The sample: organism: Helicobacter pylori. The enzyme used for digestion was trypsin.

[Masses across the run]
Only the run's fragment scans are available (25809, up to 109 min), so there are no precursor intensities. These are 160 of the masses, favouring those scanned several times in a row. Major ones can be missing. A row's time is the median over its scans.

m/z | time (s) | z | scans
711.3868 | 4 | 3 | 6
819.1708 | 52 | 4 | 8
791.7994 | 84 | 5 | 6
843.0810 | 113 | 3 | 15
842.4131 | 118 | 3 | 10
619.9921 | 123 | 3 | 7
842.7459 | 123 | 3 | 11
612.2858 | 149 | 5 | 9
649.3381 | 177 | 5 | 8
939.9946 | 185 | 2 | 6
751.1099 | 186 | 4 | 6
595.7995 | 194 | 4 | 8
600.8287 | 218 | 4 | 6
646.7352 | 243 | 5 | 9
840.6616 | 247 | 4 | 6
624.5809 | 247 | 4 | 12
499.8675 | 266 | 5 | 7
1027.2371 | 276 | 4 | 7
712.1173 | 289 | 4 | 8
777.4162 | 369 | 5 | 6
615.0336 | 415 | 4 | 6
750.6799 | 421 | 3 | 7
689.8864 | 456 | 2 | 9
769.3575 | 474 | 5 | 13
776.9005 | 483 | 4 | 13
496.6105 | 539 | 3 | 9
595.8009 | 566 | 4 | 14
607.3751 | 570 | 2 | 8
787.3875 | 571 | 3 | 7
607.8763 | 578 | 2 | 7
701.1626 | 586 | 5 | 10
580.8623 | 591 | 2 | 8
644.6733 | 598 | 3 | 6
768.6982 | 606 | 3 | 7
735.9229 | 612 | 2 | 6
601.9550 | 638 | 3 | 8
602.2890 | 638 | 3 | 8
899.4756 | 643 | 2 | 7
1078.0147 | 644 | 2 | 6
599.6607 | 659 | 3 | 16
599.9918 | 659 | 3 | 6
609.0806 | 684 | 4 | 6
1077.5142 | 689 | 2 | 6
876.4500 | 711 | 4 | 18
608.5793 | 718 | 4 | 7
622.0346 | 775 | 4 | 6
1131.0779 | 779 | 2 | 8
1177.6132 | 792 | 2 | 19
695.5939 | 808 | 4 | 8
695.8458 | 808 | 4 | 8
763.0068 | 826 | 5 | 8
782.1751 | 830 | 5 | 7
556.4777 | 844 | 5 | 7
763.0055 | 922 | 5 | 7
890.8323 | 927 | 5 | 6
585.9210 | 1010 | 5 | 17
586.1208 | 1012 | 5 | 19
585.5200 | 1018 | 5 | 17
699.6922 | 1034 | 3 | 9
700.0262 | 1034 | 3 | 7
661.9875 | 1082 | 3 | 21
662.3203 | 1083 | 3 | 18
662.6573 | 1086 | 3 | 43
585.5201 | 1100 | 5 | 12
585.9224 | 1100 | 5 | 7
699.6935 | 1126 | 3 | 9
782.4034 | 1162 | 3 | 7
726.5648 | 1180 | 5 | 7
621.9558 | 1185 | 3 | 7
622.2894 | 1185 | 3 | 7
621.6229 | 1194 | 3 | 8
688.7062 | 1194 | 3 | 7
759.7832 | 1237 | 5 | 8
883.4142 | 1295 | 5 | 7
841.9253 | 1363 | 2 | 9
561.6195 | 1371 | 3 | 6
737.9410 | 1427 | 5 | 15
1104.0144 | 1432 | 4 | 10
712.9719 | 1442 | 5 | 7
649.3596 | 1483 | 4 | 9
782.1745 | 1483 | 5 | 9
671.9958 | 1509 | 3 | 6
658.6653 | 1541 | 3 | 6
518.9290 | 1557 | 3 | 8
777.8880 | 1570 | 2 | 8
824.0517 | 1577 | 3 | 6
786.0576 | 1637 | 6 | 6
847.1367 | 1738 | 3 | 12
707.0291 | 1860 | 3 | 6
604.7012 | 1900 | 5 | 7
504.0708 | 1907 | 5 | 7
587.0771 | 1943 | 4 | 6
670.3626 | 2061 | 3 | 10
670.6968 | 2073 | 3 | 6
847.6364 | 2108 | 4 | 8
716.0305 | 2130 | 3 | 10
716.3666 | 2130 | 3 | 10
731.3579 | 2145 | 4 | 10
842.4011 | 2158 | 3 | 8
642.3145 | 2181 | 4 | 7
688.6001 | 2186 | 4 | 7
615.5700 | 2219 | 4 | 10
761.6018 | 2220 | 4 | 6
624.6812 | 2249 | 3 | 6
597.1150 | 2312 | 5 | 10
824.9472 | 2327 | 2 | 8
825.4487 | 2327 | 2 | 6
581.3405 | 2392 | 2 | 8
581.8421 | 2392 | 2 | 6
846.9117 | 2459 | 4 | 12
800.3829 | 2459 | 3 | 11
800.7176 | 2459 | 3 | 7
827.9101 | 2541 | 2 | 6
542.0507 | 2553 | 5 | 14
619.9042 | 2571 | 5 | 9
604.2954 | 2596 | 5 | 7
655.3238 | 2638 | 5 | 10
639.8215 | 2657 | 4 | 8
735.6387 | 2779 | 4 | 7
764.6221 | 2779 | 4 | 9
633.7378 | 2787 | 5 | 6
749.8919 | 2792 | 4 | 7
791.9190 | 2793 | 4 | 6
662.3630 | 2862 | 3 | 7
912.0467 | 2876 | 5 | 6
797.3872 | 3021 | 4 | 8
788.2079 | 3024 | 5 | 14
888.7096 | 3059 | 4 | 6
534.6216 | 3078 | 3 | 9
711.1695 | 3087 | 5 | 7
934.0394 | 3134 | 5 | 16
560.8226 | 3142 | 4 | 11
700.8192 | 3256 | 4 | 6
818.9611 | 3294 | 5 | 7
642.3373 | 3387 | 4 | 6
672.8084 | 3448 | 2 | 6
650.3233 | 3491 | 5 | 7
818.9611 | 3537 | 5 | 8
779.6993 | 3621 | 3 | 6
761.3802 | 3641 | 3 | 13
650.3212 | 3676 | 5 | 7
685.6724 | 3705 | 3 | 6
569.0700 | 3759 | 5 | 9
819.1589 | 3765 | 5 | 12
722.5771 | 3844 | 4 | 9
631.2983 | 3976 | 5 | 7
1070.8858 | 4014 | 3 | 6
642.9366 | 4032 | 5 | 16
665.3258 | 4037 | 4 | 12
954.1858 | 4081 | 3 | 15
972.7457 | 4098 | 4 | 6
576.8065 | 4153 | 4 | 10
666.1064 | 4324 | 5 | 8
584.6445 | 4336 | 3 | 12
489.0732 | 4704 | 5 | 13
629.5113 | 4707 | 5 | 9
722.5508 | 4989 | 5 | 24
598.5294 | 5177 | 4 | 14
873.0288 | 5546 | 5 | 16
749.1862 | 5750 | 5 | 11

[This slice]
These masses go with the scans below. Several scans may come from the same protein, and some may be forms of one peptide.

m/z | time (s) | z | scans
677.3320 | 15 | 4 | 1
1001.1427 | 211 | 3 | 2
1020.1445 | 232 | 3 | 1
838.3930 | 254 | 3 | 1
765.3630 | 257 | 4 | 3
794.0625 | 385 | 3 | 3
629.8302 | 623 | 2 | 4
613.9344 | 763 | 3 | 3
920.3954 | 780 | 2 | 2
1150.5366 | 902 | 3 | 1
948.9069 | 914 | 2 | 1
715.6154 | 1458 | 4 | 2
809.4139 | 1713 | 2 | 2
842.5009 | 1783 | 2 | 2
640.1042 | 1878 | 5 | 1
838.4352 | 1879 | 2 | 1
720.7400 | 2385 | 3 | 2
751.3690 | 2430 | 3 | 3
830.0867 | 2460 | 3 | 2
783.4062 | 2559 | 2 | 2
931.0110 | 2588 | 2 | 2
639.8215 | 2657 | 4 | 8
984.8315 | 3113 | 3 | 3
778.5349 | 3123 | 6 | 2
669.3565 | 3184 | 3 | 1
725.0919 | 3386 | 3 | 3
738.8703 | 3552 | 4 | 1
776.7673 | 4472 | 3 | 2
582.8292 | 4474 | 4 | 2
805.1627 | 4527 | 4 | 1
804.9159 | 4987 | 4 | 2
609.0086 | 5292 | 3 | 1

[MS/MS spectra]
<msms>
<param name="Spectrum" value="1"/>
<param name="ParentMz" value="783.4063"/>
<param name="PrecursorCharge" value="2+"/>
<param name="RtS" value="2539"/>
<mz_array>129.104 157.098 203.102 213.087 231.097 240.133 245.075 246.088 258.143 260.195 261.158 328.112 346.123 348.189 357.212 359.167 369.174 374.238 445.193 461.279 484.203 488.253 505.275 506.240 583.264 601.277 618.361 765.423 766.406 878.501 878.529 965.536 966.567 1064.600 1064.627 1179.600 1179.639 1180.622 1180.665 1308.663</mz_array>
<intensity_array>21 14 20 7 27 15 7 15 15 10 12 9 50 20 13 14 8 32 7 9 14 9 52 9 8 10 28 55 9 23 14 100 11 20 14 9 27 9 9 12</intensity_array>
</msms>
Likeliest peptide: GVTEDVSLFIMNLK
Assignment confidence: 0.99
Competing matches: none
Protein: DNA-directed RNA polymerase subunit alpha (rpoA, P56001)
Fragment ions: a2 (129.104) | b2 (157.098) | internal TE-28 (203.102) | internal TE-18 (213.087) | internal TE (231.097) | b3-18 (240.133) | internal ED (245.075) | internal MN (246.088) | b3 (258.143) | y2 (260.195) | internal LF (261.158) | internal TED-18 (328.112) | internal TED (346.123) | internal SLF (348.189) | y3-17 (357.212) | b4-18 (369.174) | y3 (374.238) | internal VTED (445.193) | b5-18 (484.203) | y4-17 (488.253) | y4 (505.275) | internal FIMN (506.240) | b6-18 (583.264) | b6 (601.277) | y5 (618.361) | y6 (765.423) | y7 (878.529) | y8 (965.536) | y9 (1064.627) | y10 (1179.639) | y11 (1308.663)

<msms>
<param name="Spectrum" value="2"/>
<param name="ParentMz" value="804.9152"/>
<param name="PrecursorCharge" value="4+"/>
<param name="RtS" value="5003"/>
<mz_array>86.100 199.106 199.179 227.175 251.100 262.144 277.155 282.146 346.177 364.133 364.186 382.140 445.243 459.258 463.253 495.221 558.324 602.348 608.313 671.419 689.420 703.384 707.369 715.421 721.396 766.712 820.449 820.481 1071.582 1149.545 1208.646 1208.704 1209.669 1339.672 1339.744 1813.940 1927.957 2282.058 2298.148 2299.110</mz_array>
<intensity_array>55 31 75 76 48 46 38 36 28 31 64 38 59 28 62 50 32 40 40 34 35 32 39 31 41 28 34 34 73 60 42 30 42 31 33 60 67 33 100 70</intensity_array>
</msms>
Likeliest peptide: LLMSYLVVPTTANFNNVMHGGELLNLLDK
Assignment confidence: 0.90
Competing matches: none
Protein: Protein VdlD (vdlD, P0A0Q7)
Fragment ions: internal PT (199.106) | a2 (199.179) | b2 (227.175) | internal SY (251.100) | y2 (262.144) | internal YL (277.155) | internal SYL-18 (346.177) | internal MSY-18 (364.133) | internal SYL (364.186) | internal MSY (382.140) | b4 (445.243) | internal SYLV (463.253) | internal LMSY (495.221) | y5 (602.348) | b5 (608.313) | b6-18 (703.384) | y6 (715.421) | b6 (721.396) | y21^3+ (766.712) | b7 (820.449) | y11 (1208.646) | y16 (1813.940) | y17 (1927.957) | y21 (2298.148)

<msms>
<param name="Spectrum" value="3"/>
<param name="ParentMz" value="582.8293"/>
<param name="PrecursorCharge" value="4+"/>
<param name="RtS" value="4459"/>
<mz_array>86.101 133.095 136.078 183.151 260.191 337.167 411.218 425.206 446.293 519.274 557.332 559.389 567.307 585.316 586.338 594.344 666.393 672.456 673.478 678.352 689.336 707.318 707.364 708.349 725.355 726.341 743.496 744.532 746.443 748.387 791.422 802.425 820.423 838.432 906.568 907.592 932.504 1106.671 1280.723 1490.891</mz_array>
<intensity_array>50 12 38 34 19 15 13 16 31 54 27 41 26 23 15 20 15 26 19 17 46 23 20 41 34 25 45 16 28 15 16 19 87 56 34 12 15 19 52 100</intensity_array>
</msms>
Likeliest peptide: AHQSLSTIPLSSSLYAIISVLK
Assignment confidence: 0.45
Competing matches: AHQSLSTIPISSSLYAIISVLK (prob. 0.45)
Protein: 50S ribosomal protein L22 (HK440_03265, A0AAE7DU84)
Fragment ions (first sequence): imm Y (136.078) | y2 (260.191) | b3 (337.167) | b8-17^2+ (411.218) | y4 (446.293) | b5-18 (519.274) | y5 (559.389) | internal PLSSSL (585.316) | y6 (672.456) | b7 (725.355) | y7 (743.496) | b8-18 (820.423) | b8 (838.432) | y8 (906.568) | y10 (1106.671) | y12 (1280.723) | y14 (1490.891)

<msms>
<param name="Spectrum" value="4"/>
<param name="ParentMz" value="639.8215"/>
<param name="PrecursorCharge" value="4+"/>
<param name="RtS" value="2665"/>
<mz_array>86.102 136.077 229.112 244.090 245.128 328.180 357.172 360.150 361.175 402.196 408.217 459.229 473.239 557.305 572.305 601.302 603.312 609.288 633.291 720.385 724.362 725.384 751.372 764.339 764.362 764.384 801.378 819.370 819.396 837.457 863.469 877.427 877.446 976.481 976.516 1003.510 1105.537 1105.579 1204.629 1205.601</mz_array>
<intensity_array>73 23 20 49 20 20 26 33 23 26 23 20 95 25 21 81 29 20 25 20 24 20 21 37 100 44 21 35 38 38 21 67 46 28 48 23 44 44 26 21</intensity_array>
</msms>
Likeliest peptide: no peptide assigned

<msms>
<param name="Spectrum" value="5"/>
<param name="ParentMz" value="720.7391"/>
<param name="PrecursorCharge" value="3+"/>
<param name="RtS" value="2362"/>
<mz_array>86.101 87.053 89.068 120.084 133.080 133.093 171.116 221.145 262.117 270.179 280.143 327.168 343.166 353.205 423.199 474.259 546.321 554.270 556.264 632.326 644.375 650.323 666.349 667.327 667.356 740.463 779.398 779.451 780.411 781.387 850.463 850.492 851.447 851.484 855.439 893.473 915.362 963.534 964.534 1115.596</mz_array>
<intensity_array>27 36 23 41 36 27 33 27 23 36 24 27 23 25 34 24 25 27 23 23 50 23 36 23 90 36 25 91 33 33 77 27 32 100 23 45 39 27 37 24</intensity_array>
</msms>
Likeliest peptide: not identified

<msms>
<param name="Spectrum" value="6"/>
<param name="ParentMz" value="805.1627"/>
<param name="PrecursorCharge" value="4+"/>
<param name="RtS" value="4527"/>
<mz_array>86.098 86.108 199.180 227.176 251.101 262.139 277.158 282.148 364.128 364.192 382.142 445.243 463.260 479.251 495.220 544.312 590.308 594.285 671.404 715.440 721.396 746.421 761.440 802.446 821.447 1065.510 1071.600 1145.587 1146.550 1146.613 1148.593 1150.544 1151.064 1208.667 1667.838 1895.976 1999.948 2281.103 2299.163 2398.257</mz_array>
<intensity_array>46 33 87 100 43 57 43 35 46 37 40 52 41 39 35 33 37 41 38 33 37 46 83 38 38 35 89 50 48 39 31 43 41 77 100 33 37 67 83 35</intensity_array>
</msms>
Likeliest peptide: LLMSYLVVPTTANFN(+0.98)NVMHGGELLNLLDK
Assignment confidence: 0.35
Competing matches: LLMSYLVVPTTANFNN(+0.98)VMHGGELLNLLDK (prob. 0.35); LLMSYLVVPTTAN(+0.98)FNNVMHGGELLNLLDK (prob. 0.10); none of these (prob. 0.20)
Protein: Protein VdlD (vdlD, P0A0Q7), if the peptide is right
Fragment ions (first sequence): imm L/I (86.098) | a2 (199.180) | b2 (227.176) | internal SY (251.101) | y2 (262.139) | internal MSY (382.142) | b4 (445.243) | b5-18 (590.308) | y6 (715.440) | b6 (721.396) | b7-18 (802.446) | b19-17^2+ (1065.510) | y10 (1071.600) | y11 (1208.667) | y15 (1667.838) | y21-18 (2281.103) | y21 (2299.163)

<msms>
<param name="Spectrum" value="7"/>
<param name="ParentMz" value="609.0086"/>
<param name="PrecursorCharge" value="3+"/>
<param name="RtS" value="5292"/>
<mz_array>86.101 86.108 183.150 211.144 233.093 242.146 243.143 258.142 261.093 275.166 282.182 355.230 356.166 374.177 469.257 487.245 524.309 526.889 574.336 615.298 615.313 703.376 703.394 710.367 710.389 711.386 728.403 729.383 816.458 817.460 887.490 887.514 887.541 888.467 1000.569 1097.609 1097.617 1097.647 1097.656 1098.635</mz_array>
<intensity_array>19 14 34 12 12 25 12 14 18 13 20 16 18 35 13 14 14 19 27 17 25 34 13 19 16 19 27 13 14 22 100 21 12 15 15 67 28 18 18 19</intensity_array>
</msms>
Likeliest peptide: EMLLQIPIALEWLQK
Assignment confidence: 0.99
Competing matches: none
Protein: DNA polymerase I (polA, P56105)
Fragment ions: internal IP-28 (183.150) | internal IP (211.144) | a2 (233.093) | y2-17 (258.142) | b2 (261.093) | y2 (275.166) | internal PIA (282.182) | internal LLQ (355.230) | b3-18 (356.166) | b3 (374.177) | b4-18 (469.257) | internal PIALE (524.309) | y4 (574.336) | b5 (615.313) | y5 (703.376) | b6-18 (710.389) | b6-17 (711.386) | b6 (728.403) | y6 (816.458) | y7 (887.490) | y8 (1000.569) | y9 (1097.647)

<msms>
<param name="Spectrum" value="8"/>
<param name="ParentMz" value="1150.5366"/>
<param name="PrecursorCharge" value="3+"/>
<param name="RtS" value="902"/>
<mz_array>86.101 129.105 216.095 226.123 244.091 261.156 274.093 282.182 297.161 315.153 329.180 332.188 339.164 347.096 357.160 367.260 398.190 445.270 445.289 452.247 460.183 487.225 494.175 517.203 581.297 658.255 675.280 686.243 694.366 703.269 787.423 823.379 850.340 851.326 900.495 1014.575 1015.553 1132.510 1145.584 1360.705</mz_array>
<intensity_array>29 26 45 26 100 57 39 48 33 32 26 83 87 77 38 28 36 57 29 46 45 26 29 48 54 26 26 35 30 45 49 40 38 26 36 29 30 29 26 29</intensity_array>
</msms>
Likeliest peptide: (+57.02)-GELC(+57.02)GEFPLAIWQTGSGTQTNMNLNEVIANK
Assignment confidence: 0.35
Competing matches: none of these (prob. 0.65)
Protein: Fumarate hydratase class II (fumC, Q9ZJQ9), if the peptide is right
Fragment ions: a2 (216.095) | b2 (244.091) | y2 (261.156) | a3 (329.180) | y3 (332.188) | b3-18 (339.164) | y4 (445.270) | internal ELC(+57.02)G (460.183) | b4 (517.203) | b6 (703.269) | y7 (787.423) | b7 (850.340) | y8 (900.495) | y9 (1014.575) | y10 (1145.584) | y12 (1360.705)

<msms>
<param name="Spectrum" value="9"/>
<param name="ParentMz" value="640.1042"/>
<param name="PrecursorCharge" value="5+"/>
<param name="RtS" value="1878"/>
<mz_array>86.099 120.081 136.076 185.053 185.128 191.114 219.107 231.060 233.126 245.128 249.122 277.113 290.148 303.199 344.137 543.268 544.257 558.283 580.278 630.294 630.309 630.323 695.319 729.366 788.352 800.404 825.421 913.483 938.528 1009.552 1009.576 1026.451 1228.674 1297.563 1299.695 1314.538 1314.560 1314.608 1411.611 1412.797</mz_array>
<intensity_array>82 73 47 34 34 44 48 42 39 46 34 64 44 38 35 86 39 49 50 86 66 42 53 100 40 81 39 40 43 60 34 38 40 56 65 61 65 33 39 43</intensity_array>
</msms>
Likeliest peptide: none found

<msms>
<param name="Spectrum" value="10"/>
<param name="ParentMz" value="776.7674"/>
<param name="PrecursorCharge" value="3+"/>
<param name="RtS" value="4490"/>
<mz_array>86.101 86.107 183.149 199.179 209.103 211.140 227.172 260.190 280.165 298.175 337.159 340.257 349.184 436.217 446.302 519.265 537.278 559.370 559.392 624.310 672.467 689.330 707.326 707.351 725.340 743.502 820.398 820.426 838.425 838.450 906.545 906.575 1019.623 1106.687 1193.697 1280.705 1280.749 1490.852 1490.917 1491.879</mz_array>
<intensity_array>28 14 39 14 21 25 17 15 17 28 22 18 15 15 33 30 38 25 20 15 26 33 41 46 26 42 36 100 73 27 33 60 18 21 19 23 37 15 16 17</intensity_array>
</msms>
Likeliest peptide: AHQSLSTIPLSSSLYAIISVLK
Assignment confidence: 0.50
Competing matches: AHQSLSTIPISSSLYAIISVLK (prob. 0.50)
Protein: 50S ribosomal protein L22 (HK440_03265, A0AAE7DU84)
Fragment ions (first sequence): b2 (209.103) | internal PLS-18 (280.165) | internal PLS (298.175) | b3 (337.159) | y4 (446.302) | b5-18 (519.265) | b5 (537.278) | y5 (559.392) | b6 (624.310) | y6 (672.467) | b7-18 (707.351) | y7 (743.502) | b8-18 (820.426) | b8 (838.450) | y8 (906.575) | y10 (1106.687) | y11 (1193.697) | y12 (1280.749)

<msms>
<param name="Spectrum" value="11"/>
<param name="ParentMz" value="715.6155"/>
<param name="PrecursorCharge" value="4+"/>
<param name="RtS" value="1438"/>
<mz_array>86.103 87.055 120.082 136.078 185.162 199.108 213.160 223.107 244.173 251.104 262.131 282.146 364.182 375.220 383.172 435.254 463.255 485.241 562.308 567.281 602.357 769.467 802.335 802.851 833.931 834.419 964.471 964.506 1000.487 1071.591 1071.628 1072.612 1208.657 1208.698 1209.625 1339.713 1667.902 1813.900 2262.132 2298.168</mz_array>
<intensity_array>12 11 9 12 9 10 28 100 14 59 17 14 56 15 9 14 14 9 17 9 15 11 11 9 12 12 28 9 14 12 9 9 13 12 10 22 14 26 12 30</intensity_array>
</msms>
Against scan 2, the neutral mass is about 357.20 Da lighter. The peaks in common include scan 2's y5, y11 and y21. Shifted by that mass: that scan's b7 to 463.255 (b4 here).
Likeliest peptide: SYLVVPTTANFNNVMHGGELLNLLDK
Assignment confidence: 0.90
Competing matches: none
Protein: Protein VdlD (vdlD, P0A0Q7)
Fragment ions: imm N (87.055) | imm F (120.082) | imm Y (136.078) | internal PT (199.108) | internal LV (213.160) | a2 (223.107) | b2 (251.104) | b3 (364.182) | y3 (375.220) | b4 (463.255) | y5 (602.357) | y15^2+ (833.931) | y17^2+ (964.506) | y10 (1071.591) | y11 (1208.657) | y12 (1339.713) | y16 (1813.900) | y21 (2298.168)

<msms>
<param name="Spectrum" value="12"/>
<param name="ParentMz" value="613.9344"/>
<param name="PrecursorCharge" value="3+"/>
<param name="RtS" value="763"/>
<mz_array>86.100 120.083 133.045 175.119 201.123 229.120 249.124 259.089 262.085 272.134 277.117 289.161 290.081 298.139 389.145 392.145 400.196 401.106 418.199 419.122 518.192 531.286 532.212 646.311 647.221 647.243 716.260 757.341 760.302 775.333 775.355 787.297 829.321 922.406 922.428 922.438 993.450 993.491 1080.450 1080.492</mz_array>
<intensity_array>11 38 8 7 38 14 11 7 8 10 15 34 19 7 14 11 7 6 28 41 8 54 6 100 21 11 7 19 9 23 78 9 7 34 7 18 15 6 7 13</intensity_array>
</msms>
Likeliest peptide: DLC(+57.02)EEISAFEDLENR
Assignment confidence: 0.99
Competing matches: none
Protein: Adenylosuccinate synthetase (purA, P56137)
Fragment ions: imm F (120.083) | y1 (175.119) | a2 (201.123) | b2 (229.120) | internal FE-28 (249.124) | internal C(+57.02)E-28 (262.085) | y2-17 (272.134) | internal FE (277.117) | y2 (289.161) | internal C(+57.02)E (290.081) | b3 (389.145) | internal FED (392.145) | y3-18 (400.196) | y3 (418.199) | internal C(+57.02)EE (419.122) | b4 (518.192) | y4 (531.286) | y5 (646.311) | b5 (647.243) | y6-18 (757.341) | y6 (775.355) | y7 (922.428) | y8 (993.450) | y9 (1080.492)

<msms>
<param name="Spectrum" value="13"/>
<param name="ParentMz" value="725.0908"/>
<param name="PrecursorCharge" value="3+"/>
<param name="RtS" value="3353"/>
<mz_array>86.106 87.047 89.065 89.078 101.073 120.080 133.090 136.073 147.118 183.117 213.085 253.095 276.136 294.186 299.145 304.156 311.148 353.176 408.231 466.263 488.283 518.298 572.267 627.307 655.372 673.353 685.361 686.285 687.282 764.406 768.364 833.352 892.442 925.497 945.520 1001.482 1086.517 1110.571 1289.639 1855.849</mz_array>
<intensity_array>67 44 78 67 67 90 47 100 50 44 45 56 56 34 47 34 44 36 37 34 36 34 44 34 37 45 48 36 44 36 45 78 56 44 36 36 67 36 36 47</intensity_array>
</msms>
Likeliest peptide: no reliable match

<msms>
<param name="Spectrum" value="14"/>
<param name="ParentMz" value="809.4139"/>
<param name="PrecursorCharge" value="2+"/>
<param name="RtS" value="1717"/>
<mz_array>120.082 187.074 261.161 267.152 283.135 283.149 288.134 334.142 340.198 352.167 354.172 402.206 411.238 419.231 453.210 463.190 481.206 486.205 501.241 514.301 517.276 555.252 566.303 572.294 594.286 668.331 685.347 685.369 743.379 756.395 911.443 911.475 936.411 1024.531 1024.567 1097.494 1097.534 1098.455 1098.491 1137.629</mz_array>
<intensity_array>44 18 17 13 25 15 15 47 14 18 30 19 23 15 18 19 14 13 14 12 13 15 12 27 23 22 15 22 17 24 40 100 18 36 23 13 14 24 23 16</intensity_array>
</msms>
Likeliest peptide: EGFFILPANAFALAH
Assignment confidence: 0.99
Competing matches: none
Protein: dCTP deaminase (dcd, Q9ZKD0)
Fragment ions: imm F (120.082) | b2 (187.074) | b3 (334.142) | y3 (340.198) | internal GFF (352.167) | y4 (411.238) | a4 (453.210) | b4-18 (463.190) | b4 (481.206) | b5 (594.286) | y7 (743.379) | y9 (911.475) | y10 (1024.567) | y11 (1137.629)

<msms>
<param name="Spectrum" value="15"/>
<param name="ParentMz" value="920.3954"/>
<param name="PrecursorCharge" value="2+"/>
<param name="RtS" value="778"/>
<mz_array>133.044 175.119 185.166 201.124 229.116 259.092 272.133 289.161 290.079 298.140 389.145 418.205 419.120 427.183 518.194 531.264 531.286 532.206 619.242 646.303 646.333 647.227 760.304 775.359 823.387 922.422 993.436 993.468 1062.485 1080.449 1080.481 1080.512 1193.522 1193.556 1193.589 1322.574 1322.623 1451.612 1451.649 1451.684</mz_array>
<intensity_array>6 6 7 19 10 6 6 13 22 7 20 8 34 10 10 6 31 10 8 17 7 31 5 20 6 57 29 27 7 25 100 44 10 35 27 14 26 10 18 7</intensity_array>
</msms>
Same neutral mass as scan 12, at another charge and at about the same time. Recurring here: that scan's y2, y3, y4, y5, y6, y7, y8 and y9.
Likeliest peptide: DLC(+57.02)EEISAFEDLENR
Assignment confidence: 0.99
Competing matches: none
Protein: Adenylosuccinate synthetase (purA, P56137)
Fragment ions: y1 (175.119) | a2 (201.124) | b2 (229.116) | internal EE (259.092) | y2-17 (272.133) | y2 (289.161) | internal C(+57.02)E (290.079) | b3 (389.145) | y3 (418.205) | internal C(+57.02)EE (419.120) | b4 (518.194) | y4 (531.286) | internal LC(+57.02)EE (532.206) | y5 (646.303) | b5 (647.227) | b6 (760.304) | y6 (775.359) | y7 (922.422) | y8 (993.468) | y9-18 (1062.485) | y9 (1080.481) | y10 (1193.589) | y11 (1322.623) | y12 (1451.649)

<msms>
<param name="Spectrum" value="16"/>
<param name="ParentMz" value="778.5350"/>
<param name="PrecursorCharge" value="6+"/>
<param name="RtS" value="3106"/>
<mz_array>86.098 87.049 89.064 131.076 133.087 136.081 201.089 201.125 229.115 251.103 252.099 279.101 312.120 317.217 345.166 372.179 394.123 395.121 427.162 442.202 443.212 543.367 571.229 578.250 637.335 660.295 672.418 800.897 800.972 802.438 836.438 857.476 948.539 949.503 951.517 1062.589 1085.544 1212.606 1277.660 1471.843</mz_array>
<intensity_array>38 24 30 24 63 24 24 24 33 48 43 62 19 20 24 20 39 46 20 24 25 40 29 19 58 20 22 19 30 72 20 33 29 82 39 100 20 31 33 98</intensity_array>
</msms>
Likeliest peptide: DYDTTPPVVRWLNEQRYYGGGYGSTQATFM(+15.99)VFQALAQYQK selected as M+1
Assignment confidence: 0.55
Competing matches: none of these (prob. 0.45)
Protein: Complement C3 (C3, Q2UVX4, Bos taurus), a common contaminant, if the peptide is right
Fragment ions: imm L/I (86.098) | a2 (251.103) | b2 (279.101) | b3 (394.123) | y5 (637.335) | y8 (949.503)

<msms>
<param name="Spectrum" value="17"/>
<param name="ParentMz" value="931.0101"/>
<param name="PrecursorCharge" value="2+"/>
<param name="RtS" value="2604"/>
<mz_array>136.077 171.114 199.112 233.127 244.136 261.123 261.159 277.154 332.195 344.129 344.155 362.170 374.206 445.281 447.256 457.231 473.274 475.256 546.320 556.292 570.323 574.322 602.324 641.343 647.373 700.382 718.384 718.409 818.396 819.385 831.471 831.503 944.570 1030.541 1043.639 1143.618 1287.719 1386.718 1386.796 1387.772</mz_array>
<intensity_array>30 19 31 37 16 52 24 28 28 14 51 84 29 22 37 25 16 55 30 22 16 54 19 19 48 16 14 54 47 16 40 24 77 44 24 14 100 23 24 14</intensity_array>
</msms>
Likeliest peptide: TPYLVEDVIIATTLANK
Assignment confidence: 0.99
Competing matches: none
Protein: Ribosomal silencing factor RsfS (ybeB, A0A377IQW4)
Fragment ions: imm Y (136.077) | a2 (171.114) | internal PY-28 (233.127) | internal PY (261.123) | y2 (261.159) | internal YL (277.154) | y3 (332.195) | b3-18 (344.155) | b3 (362.170) | internal PYL (374.206) | y4 (445.281) | internal LVED (457.231) | internal PYLV (473.274) | b4 (475.256) | y5 (546.320) | b5 (574.322) | y6 (647.373) | y7 (718.409) | b7 (818.396) | y8 (831.503) | y9 (944.570) | b9 (1030.541) | y10 (1043.639) | b10 (1143.618) | y12 (1287.719) | y13 (1386.796)

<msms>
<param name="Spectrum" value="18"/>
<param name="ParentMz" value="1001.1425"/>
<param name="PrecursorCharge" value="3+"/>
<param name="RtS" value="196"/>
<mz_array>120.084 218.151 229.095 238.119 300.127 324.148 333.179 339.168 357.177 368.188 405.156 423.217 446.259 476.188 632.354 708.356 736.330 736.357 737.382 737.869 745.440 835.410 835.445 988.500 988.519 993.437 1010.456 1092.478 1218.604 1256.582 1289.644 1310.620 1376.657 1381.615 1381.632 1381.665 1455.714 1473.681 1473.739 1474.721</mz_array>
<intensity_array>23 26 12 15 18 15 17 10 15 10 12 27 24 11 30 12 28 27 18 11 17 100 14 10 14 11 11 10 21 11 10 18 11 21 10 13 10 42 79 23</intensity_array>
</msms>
Likeliest peptide: GGNAIWHVPC(+57.02)FAAFPSATENELSVLDAK
Assignment confidence: 0.99
Competing matches: none
Protein: NADP-specific glutamate dehydrogenase (gdhA, Q9ZKD8)
Fragment ions: imm F (120.084) | y2 (218.151) | b3 (229.095) | b4 (300.127) | y3 (333.179) | internal NEL (357.177) | internal PC(+57.02)F (405.156) | y4 (446.259) | y6 (632.354) | a7 (708.356) | b7 (736.357) | y14^2+ (737.382) | y7 (745.440) | b8 (835.410) | y9 (988.519) | b10 (1092.478) | y11 (1218.604) | y12 (1289.644) | b12 (1310.620) | y13 (1376.657) | b13 (1381.632) | y14-18 (1455.714) | y14 (1473.739)

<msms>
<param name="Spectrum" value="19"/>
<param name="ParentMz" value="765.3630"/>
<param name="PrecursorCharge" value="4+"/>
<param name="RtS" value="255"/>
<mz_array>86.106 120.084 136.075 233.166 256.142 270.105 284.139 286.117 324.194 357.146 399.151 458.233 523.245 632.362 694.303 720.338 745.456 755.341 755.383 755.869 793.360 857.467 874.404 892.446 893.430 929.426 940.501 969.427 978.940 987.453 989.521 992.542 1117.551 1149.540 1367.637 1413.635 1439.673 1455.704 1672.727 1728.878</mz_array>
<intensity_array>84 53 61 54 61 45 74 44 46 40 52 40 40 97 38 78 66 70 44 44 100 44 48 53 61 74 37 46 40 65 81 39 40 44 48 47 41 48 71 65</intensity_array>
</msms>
Likeliest peptide: (+57.02)-GGNAIWHVPC(+57.02)FAAFPSATENELSVLDAK
Assignment confidence: 0.40
Competing matches: none of these (prob. 0.60)
Protein: NADP-specific glutamate dehydrogenase (gdhA, Q9ZKD8), if the peptide is right
Fragment ions: imm F (120.084) | b3 (286.117) | b4 (357.146) | y6 (632.362) | internal PC(+57.02)FAAF (694.303) | y7 (745.456) | b7 (793.360) | y8-17 (857.467) | b8 (892.446) | y10 (1117.551) | b10 (1149.540) | b12 (1367.637) | y14-18 (1455.704)

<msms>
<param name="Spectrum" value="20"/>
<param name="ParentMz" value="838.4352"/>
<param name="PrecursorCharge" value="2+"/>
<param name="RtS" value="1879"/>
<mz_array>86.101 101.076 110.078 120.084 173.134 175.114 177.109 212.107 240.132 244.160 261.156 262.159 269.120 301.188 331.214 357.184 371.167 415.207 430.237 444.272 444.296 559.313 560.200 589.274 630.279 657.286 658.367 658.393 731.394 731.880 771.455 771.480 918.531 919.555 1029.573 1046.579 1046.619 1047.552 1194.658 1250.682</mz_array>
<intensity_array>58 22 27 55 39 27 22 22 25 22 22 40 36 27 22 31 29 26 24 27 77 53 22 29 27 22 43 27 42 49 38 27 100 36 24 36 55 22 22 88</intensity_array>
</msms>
Likeliest peptide: VDPNGFQFLVDLGVR
Assignment confidence: 0.99
Competing matches: none
Protein: Outer membrane protein (HG562_05400, A0AAE7P4M6)
Fragment ions: imm F (120.084) | y3 (331.214) | y4 (444.296) | y5 (559.313) | b6 (630.279) | y6 (658.393) | y13^2+ (731.394) | y7 (771.480) | y8 (918.531) | y9-17 (1029.573) | y9 (1046.619) | y11 (1250.682)

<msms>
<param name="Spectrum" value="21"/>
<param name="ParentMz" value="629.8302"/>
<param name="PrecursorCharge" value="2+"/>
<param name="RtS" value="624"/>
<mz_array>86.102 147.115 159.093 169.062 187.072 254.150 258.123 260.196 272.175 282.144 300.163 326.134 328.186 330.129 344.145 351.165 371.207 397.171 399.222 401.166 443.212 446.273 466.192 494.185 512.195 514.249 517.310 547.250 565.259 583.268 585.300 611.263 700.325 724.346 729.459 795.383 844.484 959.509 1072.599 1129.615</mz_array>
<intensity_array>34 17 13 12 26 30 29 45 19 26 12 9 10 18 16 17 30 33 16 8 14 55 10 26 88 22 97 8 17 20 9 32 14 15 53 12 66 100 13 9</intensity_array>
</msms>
Likeliest peptide: EGLDDVIAWIK
Assignment confidence: 0.99
Competing matches: none
Protein: Urease accessory protein UreG (ureG, Q9ZMZ7)
Fragment ions: y1 (147.115) | imm W (159.093) | b2-18 (169.062) | b2 (187.072) | internal AW (258.123) | y2 (260.196) | b3-18 (282.144) | internal DVI (328.186) | internal DDV (330.129) | internal LDD (344.145) | internal IAW (371.207) | b4-18 (397.171) | internal DVIA (399.222) | internal GLDD (401.166) | internal LDDV (443.212) | y3 (446.273) | b5-18 (512.195) | y4 (517.310) | b6-18 (611.263) | b7-18 (724.346) | y6 (729.459) | b8-18 (795.383) | y7 (844.484) | y8 (959.509) | y9 (1072.599) | y10 (1129.615)

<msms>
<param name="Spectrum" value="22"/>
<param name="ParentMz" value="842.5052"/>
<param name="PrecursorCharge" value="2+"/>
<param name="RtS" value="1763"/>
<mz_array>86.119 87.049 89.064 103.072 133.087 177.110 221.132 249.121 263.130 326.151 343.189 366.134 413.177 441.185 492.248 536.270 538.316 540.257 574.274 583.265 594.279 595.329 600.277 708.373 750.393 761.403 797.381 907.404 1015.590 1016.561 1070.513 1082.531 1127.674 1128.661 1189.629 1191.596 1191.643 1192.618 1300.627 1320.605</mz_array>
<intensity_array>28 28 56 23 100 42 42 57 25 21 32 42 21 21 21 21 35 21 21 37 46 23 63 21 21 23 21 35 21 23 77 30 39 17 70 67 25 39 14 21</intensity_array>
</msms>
Likeliest peptide: not identified

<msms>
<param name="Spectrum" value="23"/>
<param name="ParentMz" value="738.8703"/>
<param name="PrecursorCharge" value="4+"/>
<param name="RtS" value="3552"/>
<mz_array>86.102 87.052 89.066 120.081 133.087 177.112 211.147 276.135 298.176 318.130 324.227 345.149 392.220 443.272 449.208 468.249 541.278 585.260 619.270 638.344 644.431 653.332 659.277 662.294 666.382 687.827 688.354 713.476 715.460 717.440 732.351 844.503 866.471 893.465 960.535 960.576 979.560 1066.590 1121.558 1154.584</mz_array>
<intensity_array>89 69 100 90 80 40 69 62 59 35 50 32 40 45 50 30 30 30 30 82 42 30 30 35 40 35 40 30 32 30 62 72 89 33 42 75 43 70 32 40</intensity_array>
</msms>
Likeliest peptide: IDNEFIINPSTSLLNQSSLDLFVSGTK
Assignment confidence: 0.90
Competing matches: none
Protein: Polyribonucleotide nucleotidyltransferase (pnp, A0A7K1P052)
Fragment ions: imm F (120.081) | y4 (392.220) | b5 (619.270) | y6 (638.344) | b6 (732.351) | y8 (866.471) | y9 (979.560) | y10 (1066.590)

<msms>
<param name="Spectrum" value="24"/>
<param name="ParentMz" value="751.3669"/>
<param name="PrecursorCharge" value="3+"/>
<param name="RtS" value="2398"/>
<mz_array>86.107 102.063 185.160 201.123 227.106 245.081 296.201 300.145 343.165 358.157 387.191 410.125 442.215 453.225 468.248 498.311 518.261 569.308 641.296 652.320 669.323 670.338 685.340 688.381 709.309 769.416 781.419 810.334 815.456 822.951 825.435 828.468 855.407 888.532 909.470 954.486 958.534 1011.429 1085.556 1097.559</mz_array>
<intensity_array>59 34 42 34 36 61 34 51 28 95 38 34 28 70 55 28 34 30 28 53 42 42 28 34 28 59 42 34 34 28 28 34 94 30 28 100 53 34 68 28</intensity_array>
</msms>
Likeliest peptide: EDIIAQVPEATMVSVYMDLK
Assignment confidence: 0.90
Competing matches: none
Protein: RNA polymerase sigma factor RpoD (rpoD, Q9ZMY3)
Fragment ions: b2 (245.081) | b3 (358.157) | b6-18 (652.320) | y5 (669.323) | b6 (670.338) | b7 (769.416) | y8 (954.486) | y9 (1085.556)

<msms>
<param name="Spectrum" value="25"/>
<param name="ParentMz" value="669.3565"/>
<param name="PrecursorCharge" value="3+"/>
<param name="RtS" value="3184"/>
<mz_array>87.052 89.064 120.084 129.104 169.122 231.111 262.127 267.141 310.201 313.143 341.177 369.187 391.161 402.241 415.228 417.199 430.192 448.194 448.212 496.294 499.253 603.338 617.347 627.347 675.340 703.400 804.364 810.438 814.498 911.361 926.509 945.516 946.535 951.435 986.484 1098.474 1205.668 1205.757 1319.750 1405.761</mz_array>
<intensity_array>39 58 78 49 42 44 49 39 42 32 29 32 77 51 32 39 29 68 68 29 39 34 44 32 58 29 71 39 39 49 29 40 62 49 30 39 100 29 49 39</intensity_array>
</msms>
Likeliest peptide: GVTEDVSLFIM(+57.02)NLKNIR
Assignment confidence: 0.20
Competing matches: GVTEDVSLFIMNLK(+57.02)NIR (prob. 0.20); none of these (prob. 0.60)
Protein: DNA-directed RNA polymerase subunit alpha (rpoA, P56001), if the peptide is right
Fragment ions (first sequence): y3 (402.241) | y9^2+ (603.338) | y11^2+ (703.400) | y13^2+ (810.438) | y7 (945.516) | y9 (1205.668)

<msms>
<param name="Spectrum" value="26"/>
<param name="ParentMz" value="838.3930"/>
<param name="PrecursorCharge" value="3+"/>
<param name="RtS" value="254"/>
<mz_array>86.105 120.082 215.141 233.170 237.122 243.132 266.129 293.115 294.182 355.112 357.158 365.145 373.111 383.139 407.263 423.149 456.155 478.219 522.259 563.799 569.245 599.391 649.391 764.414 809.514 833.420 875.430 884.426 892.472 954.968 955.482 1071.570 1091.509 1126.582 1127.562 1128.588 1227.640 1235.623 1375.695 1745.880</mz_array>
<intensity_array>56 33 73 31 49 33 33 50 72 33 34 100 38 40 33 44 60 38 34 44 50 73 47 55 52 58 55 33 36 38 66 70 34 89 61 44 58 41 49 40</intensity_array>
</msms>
Likeliest peptide: ETC(+57.02)TLYEEIFTPHQN(+0.98)ELLFK
Assignment confidence: 0.90
Competing matches: none
Protein: Polyribonucleotide nucleotidyltransferase (pnp, A0A7K1P052)
Fragment ions: imm F (120.082) | y2 (294.182) | b3-18 (373.111) | y3 (407.263) | y9^2+ (563.799) | y5 (649.391) | y6 (764.414) | y7 (892.472) | y15^2+ (954.968) | y9 (1126.582) | y10 (1227.640) | y14 (1745.880)

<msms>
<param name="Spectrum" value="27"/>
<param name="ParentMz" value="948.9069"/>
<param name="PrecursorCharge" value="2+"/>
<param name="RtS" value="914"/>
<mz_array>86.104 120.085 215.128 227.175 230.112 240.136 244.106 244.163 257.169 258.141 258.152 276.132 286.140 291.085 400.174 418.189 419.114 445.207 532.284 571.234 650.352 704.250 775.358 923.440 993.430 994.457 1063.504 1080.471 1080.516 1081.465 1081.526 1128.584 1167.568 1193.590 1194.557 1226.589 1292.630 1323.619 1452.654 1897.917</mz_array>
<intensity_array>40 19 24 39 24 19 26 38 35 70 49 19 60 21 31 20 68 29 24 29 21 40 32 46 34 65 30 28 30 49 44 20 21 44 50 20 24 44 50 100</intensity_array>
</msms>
Likeliest peptide: (+57.02)-DLC(+57.02)EEISAFEDLENR
Assignment confidence: 0.30
Competing matches: D(+57.02)LC(+57.02)EEISAFEDLENR (prob. 0.05); none of these (prob. 0.65)
Protein: Adenylosuccinate synthetase (purA, P56137), if the peptide is right
Fragment ions (first sequence): a2 (258.141) | b2 (286.140) | b5 (704.250) | y6 (775.358) | y9 (1080.516) | y10 (1193.590)

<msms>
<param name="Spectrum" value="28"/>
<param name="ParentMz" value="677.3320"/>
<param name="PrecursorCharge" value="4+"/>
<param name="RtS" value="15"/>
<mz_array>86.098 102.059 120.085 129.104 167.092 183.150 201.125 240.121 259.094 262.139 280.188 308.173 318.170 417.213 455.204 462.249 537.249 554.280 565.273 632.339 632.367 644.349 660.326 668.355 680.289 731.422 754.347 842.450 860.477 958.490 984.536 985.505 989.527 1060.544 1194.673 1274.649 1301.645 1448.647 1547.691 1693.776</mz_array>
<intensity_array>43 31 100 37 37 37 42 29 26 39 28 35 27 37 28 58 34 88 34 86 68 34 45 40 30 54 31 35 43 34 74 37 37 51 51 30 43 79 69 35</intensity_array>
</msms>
Likeliest peptide: YMQENGKEPDLELVAEEVGLSLDK
Assignment confidence: 0.90
Competing matches: none
Protein: a variant or close relative of RNA polymerase sigma factor RpoD (rpoD, Q9ZMY3)
Fragment ions: imm L/I (86.098) | y2 (262.139) | y6-17^2+ (308.173) | y4 (462.249) | y6 (632.367) | y7 (731.422) | y8-18 (842.450) | y8 (860.477) | y9 (989.527) | y10 (1060.544) | b13 (1547.691)

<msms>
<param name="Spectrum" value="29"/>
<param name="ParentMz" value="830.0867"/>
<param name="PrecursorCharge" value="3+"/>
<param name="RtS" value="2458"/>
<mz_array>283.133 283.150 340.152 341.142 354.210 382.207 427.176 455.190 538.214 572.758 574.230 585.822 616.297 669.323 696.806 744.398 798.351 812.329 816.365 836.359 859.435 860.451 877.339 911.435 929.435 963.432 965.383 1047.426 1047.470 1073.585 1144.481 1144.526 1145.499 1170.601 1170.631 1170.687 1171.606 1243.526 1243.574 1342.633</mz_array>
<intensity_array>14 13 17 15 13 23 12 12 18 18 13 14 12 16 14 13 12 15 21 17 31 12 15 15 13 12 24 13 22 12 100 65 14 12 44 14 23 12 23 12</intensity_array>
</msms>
Likeliest peptide: EIDSEIELFEIPTIN(+0.98)ENQIIK
Assignment confidence: 0.40
Competing matches: EIDSEIELFEIPTINEN(+0.98)QIIK (prob. 0.35); EIDSEIELFEIPTINENQ(+0.98)IIK (prob. 0.10); none of these (prob. 0.15)
Protein: DEAD-box ATP-dependent RNA helicase RhpA (rhpA, O25029)
Fragment ions (first sequence): b3-18 (340.152) | b4-18 (427.176) | b5 (574.230) | y10^2+ (585.822) | b7-18 (798.351) | b7 (816.365) | b8-18 (911.435) | b8 (929.435) | y9 (1073.585) | y10 (1170.631) | y20-17^2+ (1171.606)

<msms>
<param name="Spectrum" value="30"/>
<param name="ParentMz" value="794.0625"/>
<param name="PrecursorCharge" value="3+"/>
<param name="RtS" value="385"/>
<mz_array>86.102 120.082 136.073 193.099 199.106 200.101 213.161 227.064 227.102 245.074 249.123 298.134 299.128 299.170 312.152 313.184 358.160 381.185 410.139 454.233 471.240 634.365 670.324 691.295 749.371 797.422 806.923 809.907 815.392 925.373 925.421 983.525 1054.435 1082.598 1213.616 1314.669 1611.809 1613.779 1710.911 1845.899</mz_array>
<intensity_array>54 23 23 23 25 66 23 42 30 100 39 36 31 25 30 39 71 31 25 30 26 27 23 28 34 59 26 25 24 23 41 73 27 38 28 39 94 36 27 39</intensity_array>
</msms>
Against scan 24, the neutral mass is about 128.09 Da heavier. Shared peaks include scan 24's b2 and b3. Moved by the same mass: that scan's y5 to 797.422 (y6 here), y8 to 1082.598 (y9 here), y9 to 1213.616 (y10 here).
Likeliest peptide: EDIIAQVPEATMVSVYMDLKK
Assignment confidence: 0.90
Competing matches: none
Protein: RNA polymerase sigma factor RpoD (rpoD, Q9ZMY3)
Fragment ions: imm Y (136.073) | internal PE-28 (199.106) | internal AQ (200.101) | b2-18 (227.064) | internal PE (227.102) | b2 (245.074) | internal AQV (299.170) | internal IAQ (313.184) | b3 (358.160) | internal YMD (410.139) | b4 (471.240) | y5 (634.365) | y13-17^2+ (749.371) | y6 (797.422) | y8 (983.525) | y9 (1082.598) | y10 (1213.616) | y11 (1314.669) | y14 (1611.809) | y15 (1710.911)

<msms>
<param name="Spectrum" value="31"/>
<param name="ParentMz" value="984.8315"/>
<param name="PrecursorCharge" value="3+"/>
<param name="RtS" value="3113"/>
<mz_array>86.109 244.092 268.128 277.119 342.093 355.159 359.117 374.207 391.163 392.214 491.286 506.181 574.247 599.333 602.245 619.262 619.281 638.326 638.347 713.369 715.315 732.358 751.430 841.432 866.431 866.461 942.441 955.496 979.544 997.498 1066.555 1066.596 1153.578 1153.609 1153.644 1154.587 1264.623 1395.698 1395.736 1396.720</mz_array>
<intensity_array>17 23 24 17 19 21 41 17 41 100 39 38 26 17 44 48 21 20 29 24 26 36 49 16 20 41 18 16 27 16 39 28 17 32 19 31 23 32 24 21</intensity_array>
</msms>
Same neutral mass as scan 23, in a different charge state, but 7 min earlier. Recurring here: scan 23's b5, b6, y4, y6, y8, y9 and y10.
Likeliest peptide: IDNEFIINPSTSLLNQSSLDLFVSGTK
Assignment confidence: 0.90
Competing matches: none
Protein: Polyribonucleotide nucleotidyltransferase (pnp, A0A7K1P052)
Fragment ions: internal NE (244.092) | internal EF (277.119) | internal DNE (359.117) | y4-18 (374.207) | internal NEF (391.163) | y4 (392.214) | y5 (491.286) | b5-17 (602.245) | b5 (619.281) | y6 (638.347) | b6 (732.358) | y7 (751.430) | y8 (866.461) | b8-17 (942.441) | y9 (979.544) | y10 (1066.596) | y11 (1153.609) | y12-17 (1264.623) | y13 (1395.698)

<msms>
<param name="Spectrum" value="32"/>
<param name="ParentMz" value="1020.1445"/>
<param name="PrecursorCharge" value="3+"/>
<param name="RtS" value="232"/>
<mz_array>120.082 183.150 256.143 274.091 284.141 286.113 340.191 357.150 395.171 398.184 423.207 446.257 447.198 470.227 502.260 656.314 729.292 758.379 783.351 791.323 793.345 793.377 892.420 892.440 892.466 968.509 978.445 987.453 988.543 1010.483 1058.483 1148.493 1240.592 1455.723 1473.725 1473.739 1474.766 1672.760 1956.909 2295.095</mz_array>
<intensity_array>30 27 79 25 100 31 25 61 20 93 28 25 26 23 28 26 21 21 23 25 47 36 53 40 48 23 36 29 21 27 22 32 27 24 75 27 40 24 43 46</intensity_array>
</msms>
Likeliest peptide: (+57.02)-GGNAIWHVPC(+57.02)FAAFPSATENELSVLDAK
Assignment confidence: 0.40
Competing matches: none of these (prob. 0.60)
Protein: NADP-specific glutamate dehydrogenase (gdhA, Q9ZKD8), if the peptide is right
Fragment ions: imm F (120.082) | b3 (286.113) | b4 (357.150) | y4 (446.257) | b5 (470.227) | b6 (656.314) | b7 (793.377) | b8 (892.440) | y9 (988.543) | b21-18^2+ (1148.493) | y14-18 (1455.723) | y14 (1473.739)

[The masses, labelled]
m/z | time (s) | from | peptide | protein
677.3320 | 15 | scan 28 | YMQENGKEPDLELVAEEVGLSLDK | a variant or close relative of rpoD
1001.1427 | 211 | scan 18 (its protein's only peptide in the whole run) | GGNAIWHVPC(+57.02)FAAFPSATENELSVLDAK | gdhA (rests on one peptide)
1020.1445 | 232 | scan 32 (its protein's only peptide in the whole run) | (+57.02)-GGNAIWHVPC(+57.02)FAAFPSATENELSVLDAK (only a guess) | gdhA, if the peptide is right (rests on one peptide)
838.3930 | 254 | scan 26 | ETC(+57.02)TLYEEIFTPHQN(+0.98)ELLFK | pnp
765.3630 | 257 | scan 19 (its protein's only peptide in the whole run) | (+57.02)-GGNAIWHVPC(+57.02)FAAFPSATENELSVLDAK (only a guess) | gdhA, if the peptide is right (rests on one peptide)
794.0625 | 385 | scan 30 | EDIIAQVPEATMVSVYMDLKK | rpoD
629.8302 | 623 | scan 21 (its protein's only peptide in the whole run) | EGLDDVIAWIK | ureG (rests on one peptide)
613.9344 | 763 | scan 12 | DLC(+57.02)EEISAFEDLENR | purA
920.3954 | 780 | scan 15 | DLC(+57.02)EEISAFEDLENR | purA
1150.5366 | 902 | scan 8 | (+57.02)-GELC(+57.02)GEFPLAIWQTGSGTQTNMNLNEVIANK (only a guess) | fumC, if the peptide is right
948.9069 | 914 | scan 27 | (+57.02)-DLC(+57.02)EEISAFEDLENR (only a guess) | purA, if the peptide is right
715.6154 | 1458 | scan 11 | SYLVVPTTANFNNVMHGGELLNLLDK | vdlD
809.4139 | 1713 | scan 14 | EGFFILPANAFALAH | dcd
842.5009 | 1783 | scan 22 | no label | -
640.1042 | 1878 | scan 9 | no label | -
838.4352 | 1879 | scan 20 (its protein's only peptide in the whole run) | VDPNGFQFLVDLGVR | Outer membrane protein (A0AAE7P4M6) (rests on one peptide)
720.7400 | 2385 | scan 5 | no label | -
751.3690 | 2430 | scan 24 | EDIIAQVPEATMVSVYMDLK | rpoD
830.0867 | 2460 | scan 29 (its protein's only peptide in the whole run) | EIDSEIELFEIPTIN(+0.98)ENQIIK (site uncertain) | rhpA (rests on one peptide)
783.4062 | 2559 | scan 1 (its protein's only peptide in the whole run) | GVTEDVSLFIMNLK | rpoA (rests on one peptide)
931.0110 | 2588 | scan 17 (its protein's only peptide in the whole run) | TPYLVEDVIIATTLANK | ybeB (rests on one peptide)
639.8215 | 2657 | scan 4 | no label | -
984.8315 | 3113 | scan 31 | IDNEFIINPSTSLLNQSSLDLFVSGTK | pnp
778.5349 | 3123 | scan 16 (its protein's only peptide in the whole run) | DYDTTPPVVRWLNEQRYYGGGYGSTQATFM(+15.99)VFQALAQYQK selected as M+1 (uncertain) | C3 of Bos taurus, a contaminant, if the peptide is right (rests on one peptide)
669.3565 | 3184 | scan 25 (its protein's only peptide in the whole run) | GVTEDVSLFIM(+57.02)NLKNIR (only a guess) | rpoA, if the peptide is right (rests on one peptide)
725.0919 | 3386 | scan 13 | no label | -
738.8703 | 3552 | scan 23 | IDNEFIINPSTSLLNQSSLDLFVSGTK | pnp
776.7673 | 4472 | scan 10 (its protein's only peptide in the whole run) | AHQSLSTIPLSSSLYAIISVLK (I or L uncertain) | 50S ribosomal protein L22 (A0AAE7DU84) (rests on one peptide)
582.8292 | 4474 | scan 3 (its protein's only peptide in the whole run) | AHQSLSTIPLSSSLYAIISVLK (I or L uncertain) | 50S ribosomal protein L22 (A0AAE7DU84) (rests on one peptide)
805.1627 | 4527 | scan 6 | LLMSYLVVPTTANFN(+0.98)NVMHGGELLNLLDK (only a guess) | vdlD, if the peptide is right
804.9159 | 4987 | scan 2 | LLMSYLVVPTTANFNNVMHGGELLNLLDK | vdlD
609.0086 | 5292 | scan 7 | EMLLQIPIALEWLQK | polA

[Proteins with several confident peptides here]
- Scans 2 and 11: 2 peptides of Protein VdlD (vdlD, P0A0Q7). These scans cover residues 24-52 of its 174 residues. Scan 6 may belong here too.
- Scans 23, 26 and 31: 2 peptides of Polyribonucleotide nucleotidyltransferase (pnp, A0A7K1P052). These scans cover residues 153-179 and 215-234 of its 688 residues.
- Scans 24, 28 and 30: 3 peptides of RNA polymerase sigma factor RpoD (rpoD, Q9ZMY3) or of its close relatives.